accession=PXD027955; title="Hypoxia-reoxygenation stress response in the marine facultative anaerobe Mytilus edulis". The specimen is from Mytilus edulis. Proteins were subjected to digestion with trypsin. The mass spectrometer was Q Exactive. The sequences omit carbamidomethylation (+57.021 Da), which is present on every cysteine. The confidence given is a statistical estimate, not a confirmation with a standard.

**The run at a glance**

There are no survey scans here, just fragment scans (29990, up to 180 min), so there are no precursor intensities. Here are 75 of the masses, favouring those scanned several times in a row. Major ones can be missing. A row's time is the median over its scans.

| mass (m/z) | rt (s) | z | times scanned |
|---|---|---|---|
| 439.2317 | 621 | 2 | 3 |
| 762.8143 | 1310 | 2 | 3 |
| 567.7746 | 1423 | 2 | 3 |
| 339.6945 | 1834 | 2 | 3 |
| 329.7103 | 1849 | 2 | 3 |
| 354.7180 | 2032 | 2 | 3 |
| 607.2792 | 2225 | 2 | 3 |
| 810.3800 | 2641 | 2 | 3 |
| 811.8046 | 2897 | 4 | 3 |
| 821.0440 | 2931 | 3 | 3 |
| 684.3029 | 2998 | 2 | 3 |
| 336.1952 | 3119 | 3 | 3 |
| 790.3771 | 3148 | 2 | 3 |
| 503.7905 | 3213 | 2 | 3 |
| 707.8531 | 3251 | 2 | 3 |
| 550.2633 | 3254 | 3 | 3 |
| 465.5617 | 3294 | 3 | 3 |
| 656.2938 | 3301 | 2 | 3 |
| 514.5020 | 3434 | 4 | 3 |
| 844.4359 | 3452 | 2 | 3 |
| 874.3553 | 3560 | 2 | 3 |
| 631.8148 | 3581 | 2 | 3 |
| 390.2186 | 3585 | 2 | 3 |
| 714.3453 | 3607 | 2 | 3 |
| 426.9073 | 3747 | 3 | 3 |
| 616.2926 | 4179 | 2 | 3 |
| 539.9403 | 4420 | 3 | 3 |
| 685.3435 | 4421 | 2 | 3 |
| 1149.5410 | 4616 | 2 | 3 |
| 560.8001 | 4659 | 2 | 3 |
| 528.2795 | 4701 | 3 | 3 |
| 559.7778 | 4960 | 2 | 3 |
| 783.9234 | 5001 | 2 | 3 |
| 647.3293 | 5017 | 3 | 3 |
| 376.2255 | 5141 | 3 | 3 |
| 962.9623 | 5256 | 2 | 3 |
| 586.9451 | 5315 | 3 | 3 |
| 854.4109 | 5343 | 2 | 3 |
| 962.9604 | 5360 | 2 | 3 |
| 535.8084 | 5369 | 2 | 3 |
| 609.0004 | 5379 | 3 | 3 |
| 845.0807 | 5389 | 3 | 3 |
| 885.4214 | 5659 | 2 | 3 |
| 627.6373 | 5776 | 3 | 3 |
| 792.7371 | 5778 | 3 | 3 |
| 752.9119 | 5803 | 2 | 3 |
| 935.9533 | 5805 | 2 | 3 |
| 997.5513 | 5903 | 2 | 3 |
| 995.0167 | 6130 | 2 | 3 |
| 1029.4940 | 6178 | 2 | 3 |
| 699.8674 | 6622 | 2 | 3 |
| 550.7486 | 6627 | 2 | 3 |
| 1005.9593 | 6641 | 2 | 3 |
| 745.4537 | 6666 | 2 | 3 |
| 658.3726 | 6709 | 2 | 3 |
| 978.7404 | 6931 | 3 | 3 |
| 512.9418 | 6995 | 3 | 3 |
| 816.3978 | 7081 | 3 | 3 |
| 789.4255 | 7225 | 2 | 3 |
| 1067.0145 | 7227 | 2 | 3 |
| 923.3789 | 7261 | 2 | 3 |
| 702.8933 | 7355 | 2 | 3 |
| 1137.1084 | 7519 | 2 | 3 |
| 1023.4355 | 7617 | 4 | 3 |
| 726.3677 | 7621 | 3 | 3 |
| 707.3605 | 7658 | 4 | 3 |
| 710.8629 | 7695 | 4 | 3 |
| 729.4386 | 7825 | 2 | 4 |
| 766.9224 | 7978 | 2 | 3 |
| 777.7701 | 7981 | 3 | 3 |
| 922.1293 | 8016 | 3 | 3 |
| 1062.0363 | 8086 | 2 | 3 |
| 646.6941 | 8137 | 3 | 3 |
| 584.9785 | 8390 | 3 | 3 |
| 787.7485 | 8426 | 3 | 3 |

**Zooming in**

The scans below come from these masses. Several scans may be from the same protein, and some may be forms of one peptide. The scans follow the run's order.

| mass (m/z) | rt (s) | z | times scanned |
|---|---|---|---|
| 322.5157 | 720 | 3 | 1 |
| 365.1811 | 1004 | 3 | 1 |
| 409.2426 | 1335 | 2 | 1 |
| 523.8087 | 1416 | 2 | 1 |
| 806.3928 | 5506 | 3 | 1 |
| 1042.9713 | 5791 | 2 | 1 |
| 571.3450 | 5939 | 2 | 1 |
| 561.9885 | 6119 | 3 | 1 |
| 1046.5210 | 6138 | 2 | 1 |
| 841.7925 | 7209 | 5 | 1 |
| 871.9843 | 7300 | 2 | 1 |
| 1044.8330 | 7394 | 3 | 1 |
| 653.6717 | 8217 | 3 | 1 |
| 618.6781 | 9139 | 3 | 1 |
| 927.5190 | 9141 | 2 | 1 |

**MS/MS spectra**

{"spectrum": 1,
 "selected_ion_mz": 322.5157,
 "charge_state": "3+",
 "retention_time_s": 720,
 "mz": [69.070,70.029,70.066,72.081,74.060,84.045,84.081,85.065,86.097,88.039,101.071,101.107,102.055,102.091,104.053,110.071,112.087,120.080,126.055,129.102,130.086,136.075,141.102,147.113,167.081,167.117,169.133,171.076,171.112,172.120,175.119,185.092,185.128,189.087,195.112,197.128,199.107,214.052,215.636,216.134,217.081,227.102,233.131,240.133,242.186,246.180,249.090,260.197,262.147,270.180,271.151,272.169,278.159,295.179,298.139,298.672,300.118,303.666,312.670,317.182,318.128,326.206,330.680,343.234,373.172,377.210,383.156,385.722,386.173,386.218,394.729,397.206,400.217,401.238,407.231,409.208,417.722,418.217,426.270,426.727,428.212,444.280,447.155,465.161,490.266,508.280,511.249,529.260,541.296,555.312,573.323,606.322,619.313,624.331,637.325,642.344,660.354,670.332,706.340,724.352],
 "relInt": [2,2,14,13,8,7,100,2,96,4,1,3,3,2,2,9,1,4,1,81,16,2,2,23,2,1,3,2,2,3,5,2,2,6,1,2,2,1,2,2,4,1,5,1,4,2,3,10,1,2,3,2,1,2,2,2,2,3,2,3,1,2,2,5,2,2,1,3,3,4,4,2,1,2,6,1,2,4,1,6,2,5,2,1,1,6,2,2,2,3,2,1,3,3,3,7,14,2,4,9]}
Shortlist: {"LKSETM[+15.9949]IK": 0.99}
Peak assignments:
- y1²⁺, 74.06
- Imm-E-H2O, 84.05
- Imm-K-NH3, 84.08
- Imm-L/I, 86.10
- Imm-K, 101.11
- Imm-E, 102.06
- Imm-M, 104.05
- y1-H2O, 129.10
- y1-NH3, 130.09
- y1, 147.11
- b2, 242.19
- y2, 260.20
- b5-H2O²⁺, 271.15
- SET-H2O internal, 300.12
- SET internal, 318.13
- y3-CH4SO, 343.23
- y7-CH4SO²⁺, 394.73
- y3, 407.23
- y7-H2O²⁺, 417.72
- y7-NH3²⁺, 418.22
- y7²⁺, 426.73
- y4-CH4SO, 444.28
- SETM[+15.9949] internal, 465.16
- y4-H2O, 490.27
- y4, 508.28
- b5-H2O, 541.30
- y5-CH4SO, 573.32
- y5-H2O, 619.31
- y5, 637.33
- b6-CH4SO, 642.34
- y6-CH4SO, 660.35
- b6, 706.34
- y6, 724.35

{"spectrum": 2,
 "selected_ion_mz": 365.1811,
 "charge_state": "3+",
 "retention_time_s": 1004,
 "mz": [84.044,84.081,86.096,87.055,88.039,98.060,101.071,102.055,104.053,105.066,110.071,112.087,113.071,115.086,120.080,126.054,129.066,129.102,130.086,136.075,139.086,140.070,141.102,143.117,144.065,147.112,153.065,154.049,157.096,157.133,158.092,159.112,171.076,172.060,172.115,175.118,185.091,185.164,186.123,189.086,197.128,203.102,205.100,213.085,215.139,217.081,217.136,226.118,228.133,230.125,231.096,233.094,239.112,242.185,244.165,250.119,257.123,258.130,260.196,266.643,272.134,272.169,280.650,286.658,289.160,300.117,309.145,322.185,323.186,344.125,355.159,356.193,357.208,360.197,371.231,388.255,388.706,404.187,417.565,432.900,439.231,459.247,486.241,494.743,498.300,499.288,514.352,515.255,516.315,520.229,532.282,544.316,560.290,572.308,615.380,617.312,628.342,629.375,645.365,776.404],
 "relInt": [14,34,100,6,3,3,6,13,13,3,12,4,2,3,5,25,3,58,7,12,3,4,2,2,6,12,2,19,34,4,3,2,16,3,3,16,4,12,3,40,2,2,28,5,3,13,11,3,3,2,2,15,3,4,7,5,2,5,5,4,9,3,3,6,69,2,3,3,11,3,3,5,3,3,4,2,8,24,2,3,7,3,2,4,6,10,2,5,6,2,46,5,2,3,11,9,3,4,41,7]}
Shortlist: {"SETMIKDNR": 0.99}
Peak assignments:
- Imm-E-H2O, 84.04
- Imm-K-NH3, 84.08
- Imm-L/I, 86.10
- Imm-N, 87.06
- Imm-D, 88.04
- Imm-E, 102.06
- Imm-M, 104.05
- Imm-R-NH3, 112.09
- y1-NH3, 158.09
- y1, 175.12
- a2, 189.09
- ET-CO internal, 203.10
- TM-CO internal, 205.10
- ET-H2O internal, 213.09
- b2, 217.08
- ET internal, 231.10
- TM internal, 233.09
- IK internal, 242.19
- y4-NH3²⁺, 258.13
- y4²⁺, 266.64
- y2-NH3, 272.13
- y2, 289.16
- b3-H2O, 300.12
- y5²⁺, 323.19
- y6²⁺, 388.71
- y3, 404.19
- y7²⁺, 439.23
- y8-H2O²⁺, 494.74
- y4-NH3, 515.26
- y4, 532.28
- y5-NH3, 628.34
- y5, 645.37
- y6, 776.40

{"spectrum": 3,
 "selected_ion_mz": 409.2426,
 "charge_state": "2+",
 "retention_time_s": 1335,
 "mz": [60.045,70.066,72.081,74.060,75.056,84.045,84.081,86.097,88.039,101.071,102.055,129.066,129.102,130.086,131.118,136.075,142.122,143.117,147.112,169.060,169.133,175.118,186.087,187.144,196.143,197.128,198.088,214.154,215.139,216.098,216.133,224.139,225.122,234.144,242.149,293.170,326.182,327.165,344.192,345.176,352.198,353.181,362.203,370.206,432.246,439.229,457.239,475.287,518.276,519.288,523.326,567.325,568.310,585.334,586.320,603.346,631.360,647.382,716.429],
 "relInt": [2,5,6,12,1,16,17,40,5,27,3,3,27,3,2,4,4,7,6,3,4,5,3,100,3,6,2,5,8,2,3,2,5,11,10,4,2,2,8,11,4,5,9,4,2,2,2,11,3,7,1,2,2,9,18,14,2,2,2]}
Shortlist: {"TLQIQSK": 0.99}
Peak assignments:
- Imm-S, 60.05
- a1, 74.06
- Imm-Q-NH3, 84.05
- Imm-K-NH3, 84.08
- Imm-L/I, 86.10
- Imm-Q, 101.07
- y1-H2O, 129.10
- y1-NH3, 130.09
- y1, 147.11
- a2, 187.14
- b2-H2O, 197.13
- QS-H2O internal, 198.09
- LQ-CO internal, 214.15
- b2, 215.14
- QS internal, 216.10
- y2-H2O, 216.13
- y2, 234.14
- LQ internal, 242.15
- y5-H2O²⁺, 293.17
- y3-H2O, 344.19
- y3-NH3, 345.18
- y3, 362.20
- QIQ internal, 370.21
- QIQS internal, 457.24
- y4, 475.29
- y5-H2O, 585.33
- y5-NH3, 586.32
- y5, 603.35
- y6, 716.43

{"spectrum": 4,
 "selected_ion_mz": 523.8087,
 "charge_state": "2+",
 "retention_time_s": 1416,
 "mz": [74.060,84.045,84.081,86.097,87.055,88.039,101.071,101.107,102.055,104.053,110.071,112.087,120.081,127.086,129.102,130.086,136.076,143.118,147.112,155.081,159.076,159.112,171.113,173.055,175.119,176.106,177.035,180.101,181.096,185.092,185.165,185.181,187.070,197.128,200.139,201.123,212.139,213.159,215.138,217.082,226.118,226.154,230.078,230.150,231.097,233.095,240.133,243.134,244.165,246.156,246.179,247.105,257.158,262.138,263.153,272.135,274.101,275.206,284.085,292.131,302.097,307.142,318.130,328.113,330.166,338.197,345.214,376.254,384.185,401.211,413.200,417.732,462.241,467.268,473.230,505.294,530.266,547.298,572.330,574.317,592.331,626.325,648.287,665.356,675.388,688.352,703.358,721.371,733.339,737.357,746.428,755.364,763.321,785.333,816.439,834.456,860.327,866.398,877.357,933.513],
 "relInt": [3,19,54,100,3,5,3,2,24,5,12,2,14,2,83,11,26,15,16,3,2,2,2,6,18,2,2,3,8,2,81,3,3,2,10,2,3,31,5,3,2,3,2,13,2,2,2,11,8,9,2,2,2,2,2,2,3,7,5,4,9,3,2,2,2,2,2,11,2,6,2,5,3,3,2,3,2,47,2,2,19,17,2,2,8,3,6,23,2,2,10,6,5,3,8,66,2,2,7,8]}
Shortlist: {"LVLESETKK": 0.99}
Peak assignments:
- Imm-T, 74.06
- Imm-E-H2O, 84.05
- Imm-K-NH3, 84.08
- Imm-L/I, 86.10
- Imm-K, 101.11
- Imm-E, 102.06
- y1-H2O, 129.10
- y1-NH3, 130.09
- y1, 147.11
- a2, 185.17
- TK-H2O internal, 212.14
- b2, 213.16
- LE-CO internal, 215.14
- ES internal, 217.08
- TK internal, 230.15
- ET internal, 231.10
- LE internal, 243.13
- y2, 275.21
- SET internal, 318.13
- LES internal, 330.17
- y3, 376.25
- y7²⁺, 417.73
- y8²⁺, 467.27
- y4, 505.29
- y5-H2O, 574.32
- y5, 592.33
- y6-H2O, 703.36
- y6, 721.37
- y7-H2O, 816.44
- y7, 834.46
- y8, 933.51

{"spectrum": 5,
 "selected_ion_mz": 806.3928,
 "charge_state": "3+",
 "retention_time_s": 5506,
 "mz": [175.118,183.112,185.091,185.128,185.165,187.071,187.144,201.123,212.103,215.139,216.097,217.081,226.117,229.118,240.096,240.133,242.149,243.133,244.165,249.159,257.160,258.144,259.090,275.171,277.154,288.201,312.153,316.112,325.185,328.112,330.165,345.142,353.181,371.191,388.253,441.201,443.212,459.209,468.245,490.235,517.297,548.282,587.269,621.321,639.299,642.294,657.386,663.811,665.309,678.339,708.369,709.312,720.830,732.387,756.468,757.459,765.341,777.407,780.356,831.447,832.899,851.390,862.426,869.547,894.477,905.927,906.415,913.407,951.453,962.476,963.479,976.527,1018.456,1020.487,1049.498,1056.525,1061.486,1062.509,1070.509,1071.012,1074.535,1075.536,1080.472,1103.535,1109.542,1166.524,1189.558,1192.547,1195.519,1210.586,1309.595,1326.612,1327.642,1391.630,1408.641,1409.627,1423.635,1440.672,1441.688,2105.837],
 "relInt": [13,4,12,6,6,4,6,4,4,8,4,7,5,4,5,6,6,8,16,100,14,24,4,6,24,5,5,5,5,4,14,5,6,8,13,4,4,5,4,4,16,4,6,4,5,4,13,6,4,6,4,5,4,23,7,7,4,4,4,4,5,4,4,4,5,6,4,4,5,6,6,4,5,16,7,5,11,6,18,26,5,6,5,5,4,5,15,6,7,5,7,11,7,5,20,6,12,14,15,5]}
Shortlist: {"YLTDLEQINHDENVSQELQK as its M+1 isotope": 0.99}
Peak assignments:
- LT-CO internal, 187.14
- DL-CO internal, 201.12
- LT internal, 215.14
- SQ internal, 216.10
- TD internal, 217.08
- DL internal, 229.12
- QI internal, 242.15
- LE internal, 243.13
- a2, 249.16
- y2-H2O, 257.16
- y2-NH3, 258.14
- y2, 275.17
- b2, 277.15
- LTD-H2O internal, 312.15
- LTD internal, 330.17
- SQE internal, 345.14
- LEQ-H2O internal, 353.18
- LEQ internal, 371.19
- y3, 388.25
- TDLE internal, 459.21
- y4, 517.30
- y11²⁺, 663.81
- y12²⁺, 720.83
- y6, 732.39
- y7, 831.45
- y14-NH3²⁺, 832.90
- y15²⁺, 905.93
- y16²⁺, 962.48
- y9-H2O, 1056.53
- y18-H2O²⁺, 1061.49
- b18-H2O²⁺, 1062.51
- y18²⁺, 1070.51
- y18²⁺ iso1, 1071.01
- y9, 1074.54
- y9 iso1, 1075.54
- y10, 1189.56
- b10-NH3, 1210.59
- y11-NH3, 1309.60
- y11, 1326.61
- y12-NH3, 1423.64
- y12, 1440.67
- y12 iso1, 1441.69

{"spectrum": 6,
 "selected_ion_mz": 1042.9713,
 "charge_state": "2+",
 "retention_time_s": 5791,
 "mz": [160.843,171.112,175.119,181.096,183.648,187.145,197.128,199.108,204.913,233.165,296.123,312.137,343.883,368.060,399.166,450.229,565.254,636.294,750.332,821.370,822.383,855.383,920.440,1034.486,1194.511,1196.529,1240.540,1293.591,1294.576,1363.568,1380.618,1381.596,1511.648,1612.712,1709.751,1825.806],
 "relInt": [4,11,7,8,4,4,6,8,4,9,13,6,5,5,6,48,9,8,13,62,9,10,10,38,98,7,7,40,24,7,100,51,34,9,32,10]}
Shortlist: {"IFDPTMSVCNVANADSSTR": 0.75}
Peak assignments:
- VA internal, 171.11
- y1, 175.12
- PT-H2O internal, 181.10
- PT internal, 199.11
- a2, 233.17
- y4, 450.23
- y5, 565.25
- y6, 636.29
- y7, 750.33
- y8, 821.37
- y16²⁺, 855.38
- y9, 920.44
- y10, 1034.49
- y11, 1194.51
- y12, 1293.59
- y13-NH3, 1363.57
- y13, 1380.62
- y14, 1511.65
- y15, 1612.71
- y16, 1709.75

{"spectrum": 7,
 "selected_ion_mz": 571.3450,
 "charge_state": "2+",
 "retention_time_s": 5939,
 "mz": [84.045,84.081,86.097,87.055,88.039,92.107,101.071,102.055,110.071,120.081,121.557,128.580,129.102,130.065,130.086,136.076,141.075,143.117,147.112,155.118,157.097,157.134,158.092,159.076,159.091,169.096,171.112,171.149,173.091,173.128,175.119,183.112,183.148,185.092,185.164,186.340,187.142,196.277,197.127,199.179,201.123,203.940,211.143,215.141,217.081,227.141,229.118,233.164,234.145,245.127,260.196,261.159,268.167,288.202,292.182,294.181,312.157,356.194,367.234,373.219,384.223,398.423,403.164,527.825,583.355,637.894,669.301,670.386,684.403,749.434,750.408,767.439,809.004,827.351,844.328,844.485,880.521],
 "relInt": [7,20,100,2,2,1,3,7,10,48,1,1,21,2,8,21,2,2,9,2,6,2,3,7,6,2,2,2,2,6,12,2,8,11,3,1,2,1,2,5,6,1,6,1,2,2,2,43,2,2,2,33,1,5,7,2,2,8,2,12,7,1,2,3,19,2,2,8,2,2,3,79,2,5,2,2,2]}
Shortlist: unassigned

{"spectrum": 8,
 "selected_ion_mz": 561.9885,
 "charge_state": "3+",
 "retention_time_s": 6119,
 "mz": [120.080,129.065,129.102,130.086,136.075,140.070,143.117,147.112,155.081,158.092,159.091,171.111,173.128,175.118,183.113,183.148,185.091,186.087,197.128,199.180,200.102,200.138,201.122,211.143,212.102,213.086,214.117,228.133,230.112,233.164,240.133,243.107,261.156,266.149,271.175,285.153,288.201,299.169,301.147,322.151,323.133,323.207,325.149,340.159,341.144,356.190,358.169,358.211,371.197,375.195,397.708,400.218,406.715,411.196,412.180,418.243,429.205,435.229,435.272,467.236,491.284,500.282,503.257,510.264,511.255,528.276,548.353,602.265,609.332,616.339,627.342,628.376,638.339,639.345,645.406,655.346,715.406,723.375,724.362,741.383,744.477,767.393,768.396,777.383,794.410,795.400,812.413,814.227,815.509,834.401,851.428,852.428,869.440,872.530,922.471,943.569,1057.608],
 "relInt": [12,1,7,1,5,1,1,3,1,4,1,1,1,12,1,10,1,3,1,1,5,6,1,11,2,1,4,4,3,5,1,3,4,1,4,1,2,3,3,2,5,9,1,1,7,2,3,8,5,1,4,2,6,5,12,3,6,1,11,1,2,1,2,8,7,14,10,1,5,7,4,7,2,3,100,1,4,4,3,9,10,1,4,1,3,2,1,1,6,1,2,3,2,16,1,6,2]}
Shortlist: {"QTQAVVNAGAVPLFLR": 0.99}
Peak assignments:
- Imm-F, 120.08
- AG internal, 129.07
- AV-CO internal, 143.12
- y1-NH3, 158.09
- AV internal, 171.11
- y1, 175.12
- PL-CO internal, 183.15
- NA internal, 186.09
- VP internal, 197.13
- QA internal, 200.10
- PL internal, 211.14
- b2-H2O, 212.10
- b2-NH3, 213.09
- VN internal, 214.12
- GAV internal, 228.13
- b2, 230.11
- LF-CO internal, 233.16
- NAG internal, 243.11
- LF internal, 261.16
- y2-NH3, 271.18
- VNA internal, 285.15
- y2, 288.20
- QAV internal, 299.17
- TQA internal, 301.15
- y5²⁺, 323.21
- b3-H2O, 340.16
- b3-NH3, 341.14
- b3, 358.17
- PLF internal, 358.21
- TQAV internal, 400.22
- b4-H2O, 411.20
- b4-NH3, 412.18
- y3-NH3, 418.24
- b4, 429.21
- y3, 435.27
- a5, 500.28
- b5-H2O, 510.26
- b5-NH3, 511.26
- b5, 528.28
- y4, 548.35
- b6-H2O, 609.33
- b6, 627.34
- y12²⁺, 628.38
- y5, 645.41
- b7-H2O, 723.38
- b7-NH3, 724.36
- b7, 741.38
- y6, 744.48
- b8-H2O, 794.41
- b8-NH3, 795.40
- b8, 812.41
- y7, 815.51
- b9-H2O, 851.43
- b9, 869.44
- y8, 872.53
- b10-H2O, 922.47
- y9, 943.57
- y10, 1057.61

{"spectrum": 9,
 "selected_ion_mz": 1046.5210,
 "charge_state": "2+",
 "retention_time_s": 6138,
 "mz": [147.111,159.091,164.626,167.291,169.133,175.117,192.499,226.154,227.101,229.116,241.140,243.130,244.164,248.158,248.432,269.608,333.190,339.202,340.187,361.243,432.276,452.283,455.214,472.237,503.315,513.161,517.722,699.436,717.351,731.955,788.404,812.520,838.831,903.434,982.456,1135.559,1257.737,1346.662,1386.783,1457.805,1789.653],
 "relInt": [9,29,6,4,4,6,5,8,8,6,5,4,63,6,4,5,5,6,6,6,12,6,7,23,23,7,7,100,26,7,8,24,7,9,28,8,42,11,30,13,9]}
Shortlist: {"SNDSGSSAEGSTSLLPVAALTK": 0.90}
Peak assignments:
- y1, 147.11
- y2, 248.16
- PVAA internal, 339.20
- y3, 361.24
- y4, 432.28
- PVAAL internal, 452.28
- y5, 503.32
- y7, 699.44
- y8, 812.52
- y13, 1257.74
- y14, 1386.78
- y15, 1457.81

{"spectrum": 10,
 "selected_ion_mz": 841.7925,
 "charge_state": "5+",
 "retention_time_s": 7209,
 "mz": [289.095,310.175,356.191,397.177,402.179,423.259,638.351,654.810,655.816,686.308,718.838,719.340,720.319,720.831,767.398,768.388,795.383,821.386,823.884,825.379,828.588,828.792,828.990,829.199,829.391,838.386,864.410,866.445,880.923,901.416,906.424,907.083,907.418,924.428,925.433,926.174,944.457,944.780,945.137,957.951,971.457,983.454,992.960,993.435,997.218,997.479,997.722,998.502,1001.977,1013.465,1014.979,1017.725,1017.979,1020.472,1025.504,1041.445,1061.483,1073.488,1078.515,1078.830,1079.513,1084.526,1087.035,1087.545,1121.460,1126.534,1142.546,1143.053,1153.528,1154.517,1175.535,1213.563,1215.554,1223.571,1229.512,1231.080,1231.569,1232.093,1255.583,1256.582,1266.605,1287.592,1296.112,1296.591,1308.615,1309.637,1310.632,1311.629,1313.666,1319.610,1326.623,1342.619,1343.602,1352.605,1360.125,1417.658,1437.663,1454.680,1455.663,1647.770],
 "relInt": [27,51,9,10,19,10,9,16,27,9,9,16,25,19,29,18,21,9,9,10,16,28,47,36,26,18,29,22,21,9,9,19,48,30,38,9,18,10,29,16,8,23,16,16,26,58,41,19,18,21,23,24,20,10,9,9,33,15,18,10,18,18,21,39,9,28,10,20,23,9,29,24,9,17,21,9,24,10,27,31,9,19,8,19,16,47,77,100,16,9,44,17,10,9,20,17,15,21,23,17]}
Shortlist: {"M[+15.9949]AGTEVDHICQLIEECQGLDKIETLQNHENEEIYK as its M+2 isotope": 0.80, "MAGTEVDH[+15.9949]ICQLIEECQGLDKIETLQNHENEEIYK as its M+2 isotope": 0.05}
The peaks do not settle the modification site.
Peak assignments (first sequence):
- y2, 310.18
- y3, 423.26
- b12²⁺, 686.31
- y6, 795.38
- y13²⁺, 823.88
- precursor-CH4SO⁵⁺, 828.59
- precursor-CH4SO⁵⁺ iso1, 828.79
- precursor-CH4SO⁵⁺ iso2, 828.99
- y7-H2O, 906.42
- y22³⁺, 907.08
- y22³⁺ iso1, 907.42
- y7, 924.43
- y7 iso1, 925.43
- y23³⁺, 944.78
- y16²⁺, 1001.98
- y8, 1061.48
- y26³⁺, 1078.52
- y18²⁺, 1087.04
- y18²⁺ iso1, 1087.55
- y19-NH3²⁺, 1142.55
- y19-NH3²⁺ iso1, 1143.05
- y9, 1175.54
- y20²⁺, 1231.08
- b23²⁺, 1343.60
- y22²⁺, 1360.13

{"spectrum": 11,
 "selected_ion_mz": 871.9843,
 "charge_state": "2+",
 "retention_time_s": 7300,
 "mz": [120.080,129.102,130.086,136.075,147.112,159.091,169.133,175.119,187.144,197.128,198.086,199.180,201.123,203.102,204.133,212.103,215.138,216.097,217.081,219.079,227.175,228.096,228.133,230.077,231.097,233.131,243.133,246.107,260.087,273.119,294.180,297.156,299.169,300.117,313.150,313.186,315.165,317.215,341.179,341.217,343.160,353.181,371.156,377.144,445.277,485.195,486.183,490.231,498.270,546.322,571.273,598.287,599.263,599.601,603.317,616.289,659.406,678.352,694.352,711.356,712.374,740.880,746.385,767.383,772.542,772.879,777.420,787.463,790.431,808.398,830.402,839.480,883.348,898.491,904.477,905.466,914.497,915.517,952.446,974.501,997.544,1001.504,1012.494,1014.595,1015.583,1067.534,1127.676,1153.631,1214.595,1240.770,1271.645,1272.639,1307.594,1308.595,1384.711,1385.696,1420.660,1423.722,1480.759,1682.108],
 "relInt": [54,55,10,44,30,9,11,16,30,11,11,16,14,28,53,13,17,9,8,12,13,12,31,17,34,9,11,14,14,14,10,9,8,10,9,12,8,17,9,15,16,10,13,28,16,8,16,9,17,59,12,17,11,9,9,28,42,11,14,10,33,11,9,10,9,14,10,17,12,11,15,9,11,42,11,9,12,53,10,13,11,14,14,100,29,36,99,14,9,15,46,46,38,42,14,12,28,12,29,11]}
Shortlist: {"TESANLLVQQLTQLGK": 0.99}
Peak assignments:
- y1-H2O, 129.10
- y1-NH3, 130.09
- y1, 147.11
- a2, 203.10
- y2, 204.13
- b2, 231.10
- SAN internal, 273.12
- ANL internal, 299.17
- b3-H2O, 300.12
- y3, 317.22
- NLL internal, 341.22
- b4-H2O, 371.16
- y4, 445.28
- b5-H2O, 485.20
- b5-NH3, 486.18
- y5, 546.32
- b6-H2O, 598.29
- b6-NH3, 599.26
- b6, 616.29
- y6, 659.41
- b7-H2O, 711.36
- y7, 787.46
- y8-NH3, 898.49
- y8, 915.52
- y9, 1014.60
- b10-NH3, 1067.53
- y10, 1127.68
- y11, 1240.77

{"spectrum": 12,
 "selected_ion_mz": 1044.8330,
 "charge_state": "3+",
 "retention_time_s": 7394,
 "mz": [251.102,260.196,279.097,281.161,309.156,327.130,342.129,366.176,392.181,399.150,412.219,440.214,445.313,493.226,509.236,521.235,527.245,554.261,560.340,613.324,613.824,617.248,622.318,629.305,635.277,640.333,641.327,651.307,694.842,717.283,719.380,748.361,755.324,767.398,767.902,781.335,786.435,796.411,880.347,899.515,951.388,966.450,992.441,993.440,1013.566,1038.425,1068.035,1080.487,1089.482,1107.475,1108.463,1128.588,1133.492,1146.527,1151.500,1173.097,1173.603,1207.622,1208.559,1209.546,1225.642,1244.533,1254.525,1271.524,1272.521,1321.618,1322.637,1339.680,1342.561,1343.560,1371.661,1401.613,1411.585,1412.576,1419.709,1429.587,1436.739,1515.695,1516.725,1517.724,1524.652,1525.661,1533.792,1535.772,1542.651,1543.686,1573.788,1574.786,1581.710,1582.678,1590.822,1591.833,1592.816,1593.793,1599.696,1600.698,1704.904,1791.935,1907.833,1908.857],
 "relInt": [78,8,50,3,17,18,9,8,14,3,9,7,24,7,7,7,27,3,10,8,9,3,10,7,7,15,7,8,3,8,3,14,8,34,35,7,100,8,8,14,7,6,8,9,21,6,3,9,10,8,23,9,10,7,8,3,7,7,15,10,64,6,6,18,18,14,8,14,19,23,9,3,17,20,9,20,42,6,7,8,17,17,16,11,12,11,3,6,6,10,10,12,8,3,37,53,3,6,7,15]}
Shortlist: {"DYLTDFSEHYASLGPPNPDNLPEDGKLK": 0.99}
Peak assignments:
- a2, 251.10
- y2, 260.20
- b2, 279.10
- PPN internal, 309.16
- NPD internal, 327.13
- PED internal, 342.13
- GPPN internal, 366.18
- b3, 392.18
- PEDG internal, 399.15
- PDNL internal, 440.21
- y4, 445.31
- b4, 493.23
- PPNPD internal, 521.24
- PEDGK internal, 527.25
- y5, 560.34
- y11²⁺, 613.32
- y11²⁺ iso1, 613.82
- PPNPDN internal, 635.28
- PEDGKL internal, 640.33
- PNPDNL internal, 651.31
- b6, 755.32
- y14²⁺, 767.40
- y14²⁺ iso1, 767.90
- y7, 786.44
- y8, 899.52
- y9, 1013.57
- b9, 1108.46
- y10, 1128.59
- y11-H2O, 1207.62
- y11, 1225.64
- b10, 1271.52
- b10 iso1, 1272.52
- y12, 1339.68
- b11, 1342.56
- b11 iso1, 1343.56
- b12-H2O, 1411.59
- y13-NH3, 1419.71
- b12, 1429.59
- y13, 1436.74
- b13-H2O, 1524.65
- b13-H2O iso1, 1525.66
- y14, 1533.79
- y15-NH3, 1573.79
- y15-NH3 iso1, 1574.79
- y15, 1590.82
- y15 iso1, 1591.83
- b14, 1599.70
- b14 iso1, 1600.70
- b17, 1907.83

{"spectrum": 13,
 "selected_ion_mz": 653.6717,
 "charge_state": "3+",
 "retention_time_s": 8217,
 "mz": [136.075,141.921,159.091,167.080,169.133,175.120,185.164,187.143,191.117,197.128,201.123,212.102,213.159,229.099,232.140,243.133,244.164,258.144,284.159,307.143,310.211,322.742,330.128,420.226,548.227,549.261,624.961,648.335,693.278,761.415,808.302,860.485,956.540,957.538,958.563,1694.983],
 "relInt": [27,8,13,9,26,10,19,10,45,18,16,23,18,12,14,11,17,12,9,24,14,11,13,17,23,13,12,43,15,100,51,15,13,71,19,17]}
Shortlist: {"AFDDVLEPNPVLVELCK as its M+1 isotope": 0.99}
Peak assignments:
- PV-CO internal, 169.13
- VL-CO internal, 185.16
- a2, 191.12
- PV internal, 197.13
- PN internal, 212.10
- VL internal, 213.16
- LE internal, 243.13
- y2, 307.14
- PVL internal, 310.21
- DDV internal, 330.13
- y3, 420.23
- b5, 548.23
- y4, 549.26
- y5, 648.34
- y6, 761.42
- y7, 860.49
- y8, 957.54

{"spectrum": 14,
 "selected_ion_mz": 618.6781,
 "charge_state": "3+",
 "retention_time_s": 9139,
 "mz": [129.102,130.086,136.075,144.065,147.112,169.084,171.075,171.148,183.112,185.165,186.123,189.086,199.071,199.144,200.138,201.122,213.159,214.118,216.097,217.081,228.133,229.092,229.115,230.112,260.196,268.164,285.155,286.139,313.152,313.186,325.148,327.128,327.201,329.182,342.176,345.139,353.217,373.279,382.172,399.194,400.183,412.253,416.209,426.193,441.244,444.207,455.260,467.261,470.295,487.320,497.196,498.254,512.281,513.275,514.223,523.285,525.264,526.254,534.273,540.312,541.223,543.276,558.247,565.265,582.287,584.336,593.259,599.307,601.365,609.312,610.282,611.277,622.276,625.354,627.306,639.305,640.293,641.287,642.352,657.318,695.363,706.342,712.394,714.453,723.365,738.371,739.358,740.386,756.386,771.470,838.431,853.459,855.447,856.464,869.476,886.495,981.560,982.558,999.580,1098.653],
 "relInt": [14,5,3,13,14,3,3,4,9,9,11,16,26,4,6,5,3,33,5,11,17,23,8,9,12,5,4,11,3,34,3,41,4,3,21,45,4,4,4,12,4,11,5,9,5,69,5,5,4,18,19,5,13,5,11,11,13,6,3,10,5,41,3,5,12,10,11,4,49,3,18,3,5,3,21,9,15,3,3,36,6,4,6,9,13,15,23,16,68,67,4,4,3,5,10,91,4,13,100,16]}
Shortlist: {"DTQVVNVVLDGINNILK": 0.90}
Peak assignments:
- y1-H2O, 129.10
- y1-NH3, 130.09
- y1, 147.11
- VV-CO internal, 171.15
- VL-CO internal, 185.17
- VN-CO internal, 186.12
- a2, 189.09
- b2-H2O, 199.07
- VV internal, 199.14
- QV-CO internal, 200.14
- LD-CO internal, 201.12
- VL internal, 213.16
- VN internal, 214.12
- b2, 217.08
- QV internal, 228.13
- NN internal, 229.09
- LD internal, 229.12
- TQ internal, 230.11
- y2, 260.20
- GIN internal, 285.16
- LDG internal, 286.14
- VVN internal, 313.19
- b3-H2O, 327.13
- QVV internal, 327.20
- TQV internal, 329.18
- INN internal, 342.18
- b3, 345.14
- y3, 373.28
- GINN internal, 399.19
- DGIN internal, 400.18
- VVNV internal, 412.25
- a4, 416.21
- b4-H2O, 426.19
- QVVN internal, 441.24
- b4, 444.21
- INNI internal, 455.26
- y4-NH3, 470.30
- y4, 487.32
- b5-H2O, 525.26
- b5-NH3, 526.25
- b5, 543.28
- y5-NH3, 584.34
- y5, 601.37
- b6-H2O, 639.31
- b6-NH3, 640.29
- b6, 657.32
- y6, 714.45
- b7-H2O, 738.37
- b7-NH3, 739.36
- b7, 756.39
- y7, 771.47
- b8-NH3, 838.43
- b8, 855.45
- y8-NH3, 869.48
- y8, 886.50
- y9-H2O, 981.56
- y9-NH3, 982.56
- y9, 999.58
- y10, 1098.65

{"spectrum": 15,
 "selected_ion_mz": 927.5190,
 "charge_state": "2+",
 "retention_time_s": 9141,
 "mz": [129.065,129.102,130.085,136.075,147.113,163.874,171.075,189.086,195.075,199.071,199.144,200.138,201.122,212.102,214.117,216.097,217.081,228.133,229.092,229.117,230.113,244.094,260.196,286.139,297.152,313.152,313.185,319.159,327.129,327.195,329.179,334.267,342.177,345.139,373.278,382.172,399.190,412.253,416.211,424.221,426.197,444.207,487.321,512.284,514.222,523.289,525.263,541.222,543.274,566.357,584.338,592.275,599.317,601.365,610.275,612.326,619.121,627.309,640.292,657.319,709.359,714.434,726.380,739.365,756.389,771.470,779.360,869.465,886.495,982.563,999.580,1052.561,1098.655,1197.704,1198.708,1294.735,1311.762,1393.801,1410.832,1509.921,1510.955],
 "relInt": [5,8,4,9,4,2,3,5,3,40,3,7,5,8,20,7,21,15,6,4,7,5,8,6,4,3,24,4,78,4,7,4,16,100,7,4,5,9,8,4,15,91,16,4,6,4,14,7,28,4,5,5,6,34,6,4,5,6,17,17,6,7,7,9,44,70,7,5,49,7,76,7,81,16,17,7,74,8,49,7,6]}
Same neutral mass as scan 14, at another charge and at about the same time. The peaks in common include scan 14's y2, y3, y4, y5, y7, y8, y9 and y10.
Shortlist: {"DTQVVNVVLDGINNILK": 0.99}
Peak assignments:
- y1-H2O, 129.10
- y1-NH3, 130.09
- y1, 147.11
- a2, 189.09
- b2-H2O, 199.07
- VV internal, 199.14
- QV-CO internal, 200.14
- LD-CO internal, 201.12
- TQ-H2O internal, 212.10
- VN internal, 214.12
- b2, 217.08
- QV internal, 228.13
- NN internal, 229.09
- LD internal, 229.12
- TQ internal, 230.11
- y2, 260.20
- LDG internal, 286.14
- VVN internal, 313.19
- b3-H2O, 327.13
- TQV internal, 329.18
- INN internal, 342.18
- b3, 345.14
- y3, 373.28
- VVNV internal, 412.25
- a4, 416.21
- b4-H2O, 426.20
- b4, 444.21
- y4, 487.32
- b5-H2O, 525.26
- b5, 543.27
- y5-NH3, 584.34
- y5, 601.37
- b6-NH3, 640.29
- b6, 657.32
- b7-NH3, 739.37
- b7, 756.39
- y7, 771.47
- y8-NH3, 869.47
- y8, 886.50
- y9-NH3, 982.56
- y9, 999.58
- y10, 1098.66
- y11, 1197.70
- y11 iso1, 1198.71
- y12-NH3, 1294.74
- y12, 1311.76
- y13-NH3, 1393.80
- y13, 1410.83

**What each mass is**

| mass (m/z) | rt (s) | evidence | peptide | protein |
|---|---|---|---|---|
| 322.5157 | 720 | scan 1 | LKSETM[+15.9949]IK | PURA (A0A8S3SWU9) |
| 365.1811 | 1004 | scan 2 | SETMIKDNR | PURA (A0A8S3SWU9) |
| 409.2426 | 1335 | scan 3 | TLQIQSK | PURA (A0A8S3SWU9) |
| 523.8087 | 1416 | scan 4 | LVLESETKK | FLAD1 (A0A8S3U0L2) |
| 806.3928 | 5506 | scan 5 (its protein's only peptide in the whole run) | YLTDLEQINHDENVSQELQK as its M+1 isotope | Ig-like domain-containing protein (A0A8S3VIC8) (rests on one peptide) |
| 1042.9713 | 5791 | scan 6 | IFDPTMSVCNVANADSSTR (uncertain) | - |
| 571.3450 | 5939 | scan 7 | unknown | - |
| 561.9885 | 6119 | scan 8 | QTQAVVNAGAVPLFLR | Importin subunit alpha (A0A8S3VH45) |
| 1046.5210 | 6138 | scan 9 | SNDSGSSAEGSTSLLPVAALTK | DCP1B (A0A8S3SN39) |
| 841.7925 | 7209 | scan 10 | M[+15.9949]AGTEVDHICQLIEECQGLDKIETLQNHENEEIYK as its M+2 isotope (site uncertain) | Importin subunit alpha (A0A8S3VH45) |
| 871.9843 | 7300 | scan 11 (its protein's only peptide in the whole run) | TESANLLVQQLTQLGK | MYO3 (A0A8S3QLR7) (rests on one peptide) |
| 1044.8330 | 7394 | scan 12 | DYLTDFSEHYASLGPPNPDNLPEDGKLK | PURA (A0A8S3SWU9) |
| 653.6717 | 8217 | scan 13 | AFDDVLEPNPVLVELCK as its M+1 isotope | FLAD1 (A0A8S3U0L2) |
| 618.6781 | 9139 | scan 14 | DTQVVNVVLDGINNILK | Importin subunit alpha (A0A8S3VH45) |
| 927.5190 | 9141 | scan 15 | DTQVVNVVLDGINNILK | Importin subunit alpha (A0A8S3VH45) |

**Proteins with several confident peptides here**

- Scans 1, 2, 3 and 12: 4 peptides of PURA (MEDL_38951, A0A8S3SWU9). These scans cover residues 27-33 and 74-110 of its 253 residues.
- Scans 4 and 13: 2 peptides of FLAD1 (MEDL_49640, A0A8S3U0L2). These scans cover residues 90-106 and 226-234 of its 298 residues.
- Scans 8, 10, 14 and 15: 3 peptides of Importin subunit alpha (MEDL_68269, A0A8S3VH45). These scans cover residues 148-163 and 423-474 of its 518 residues.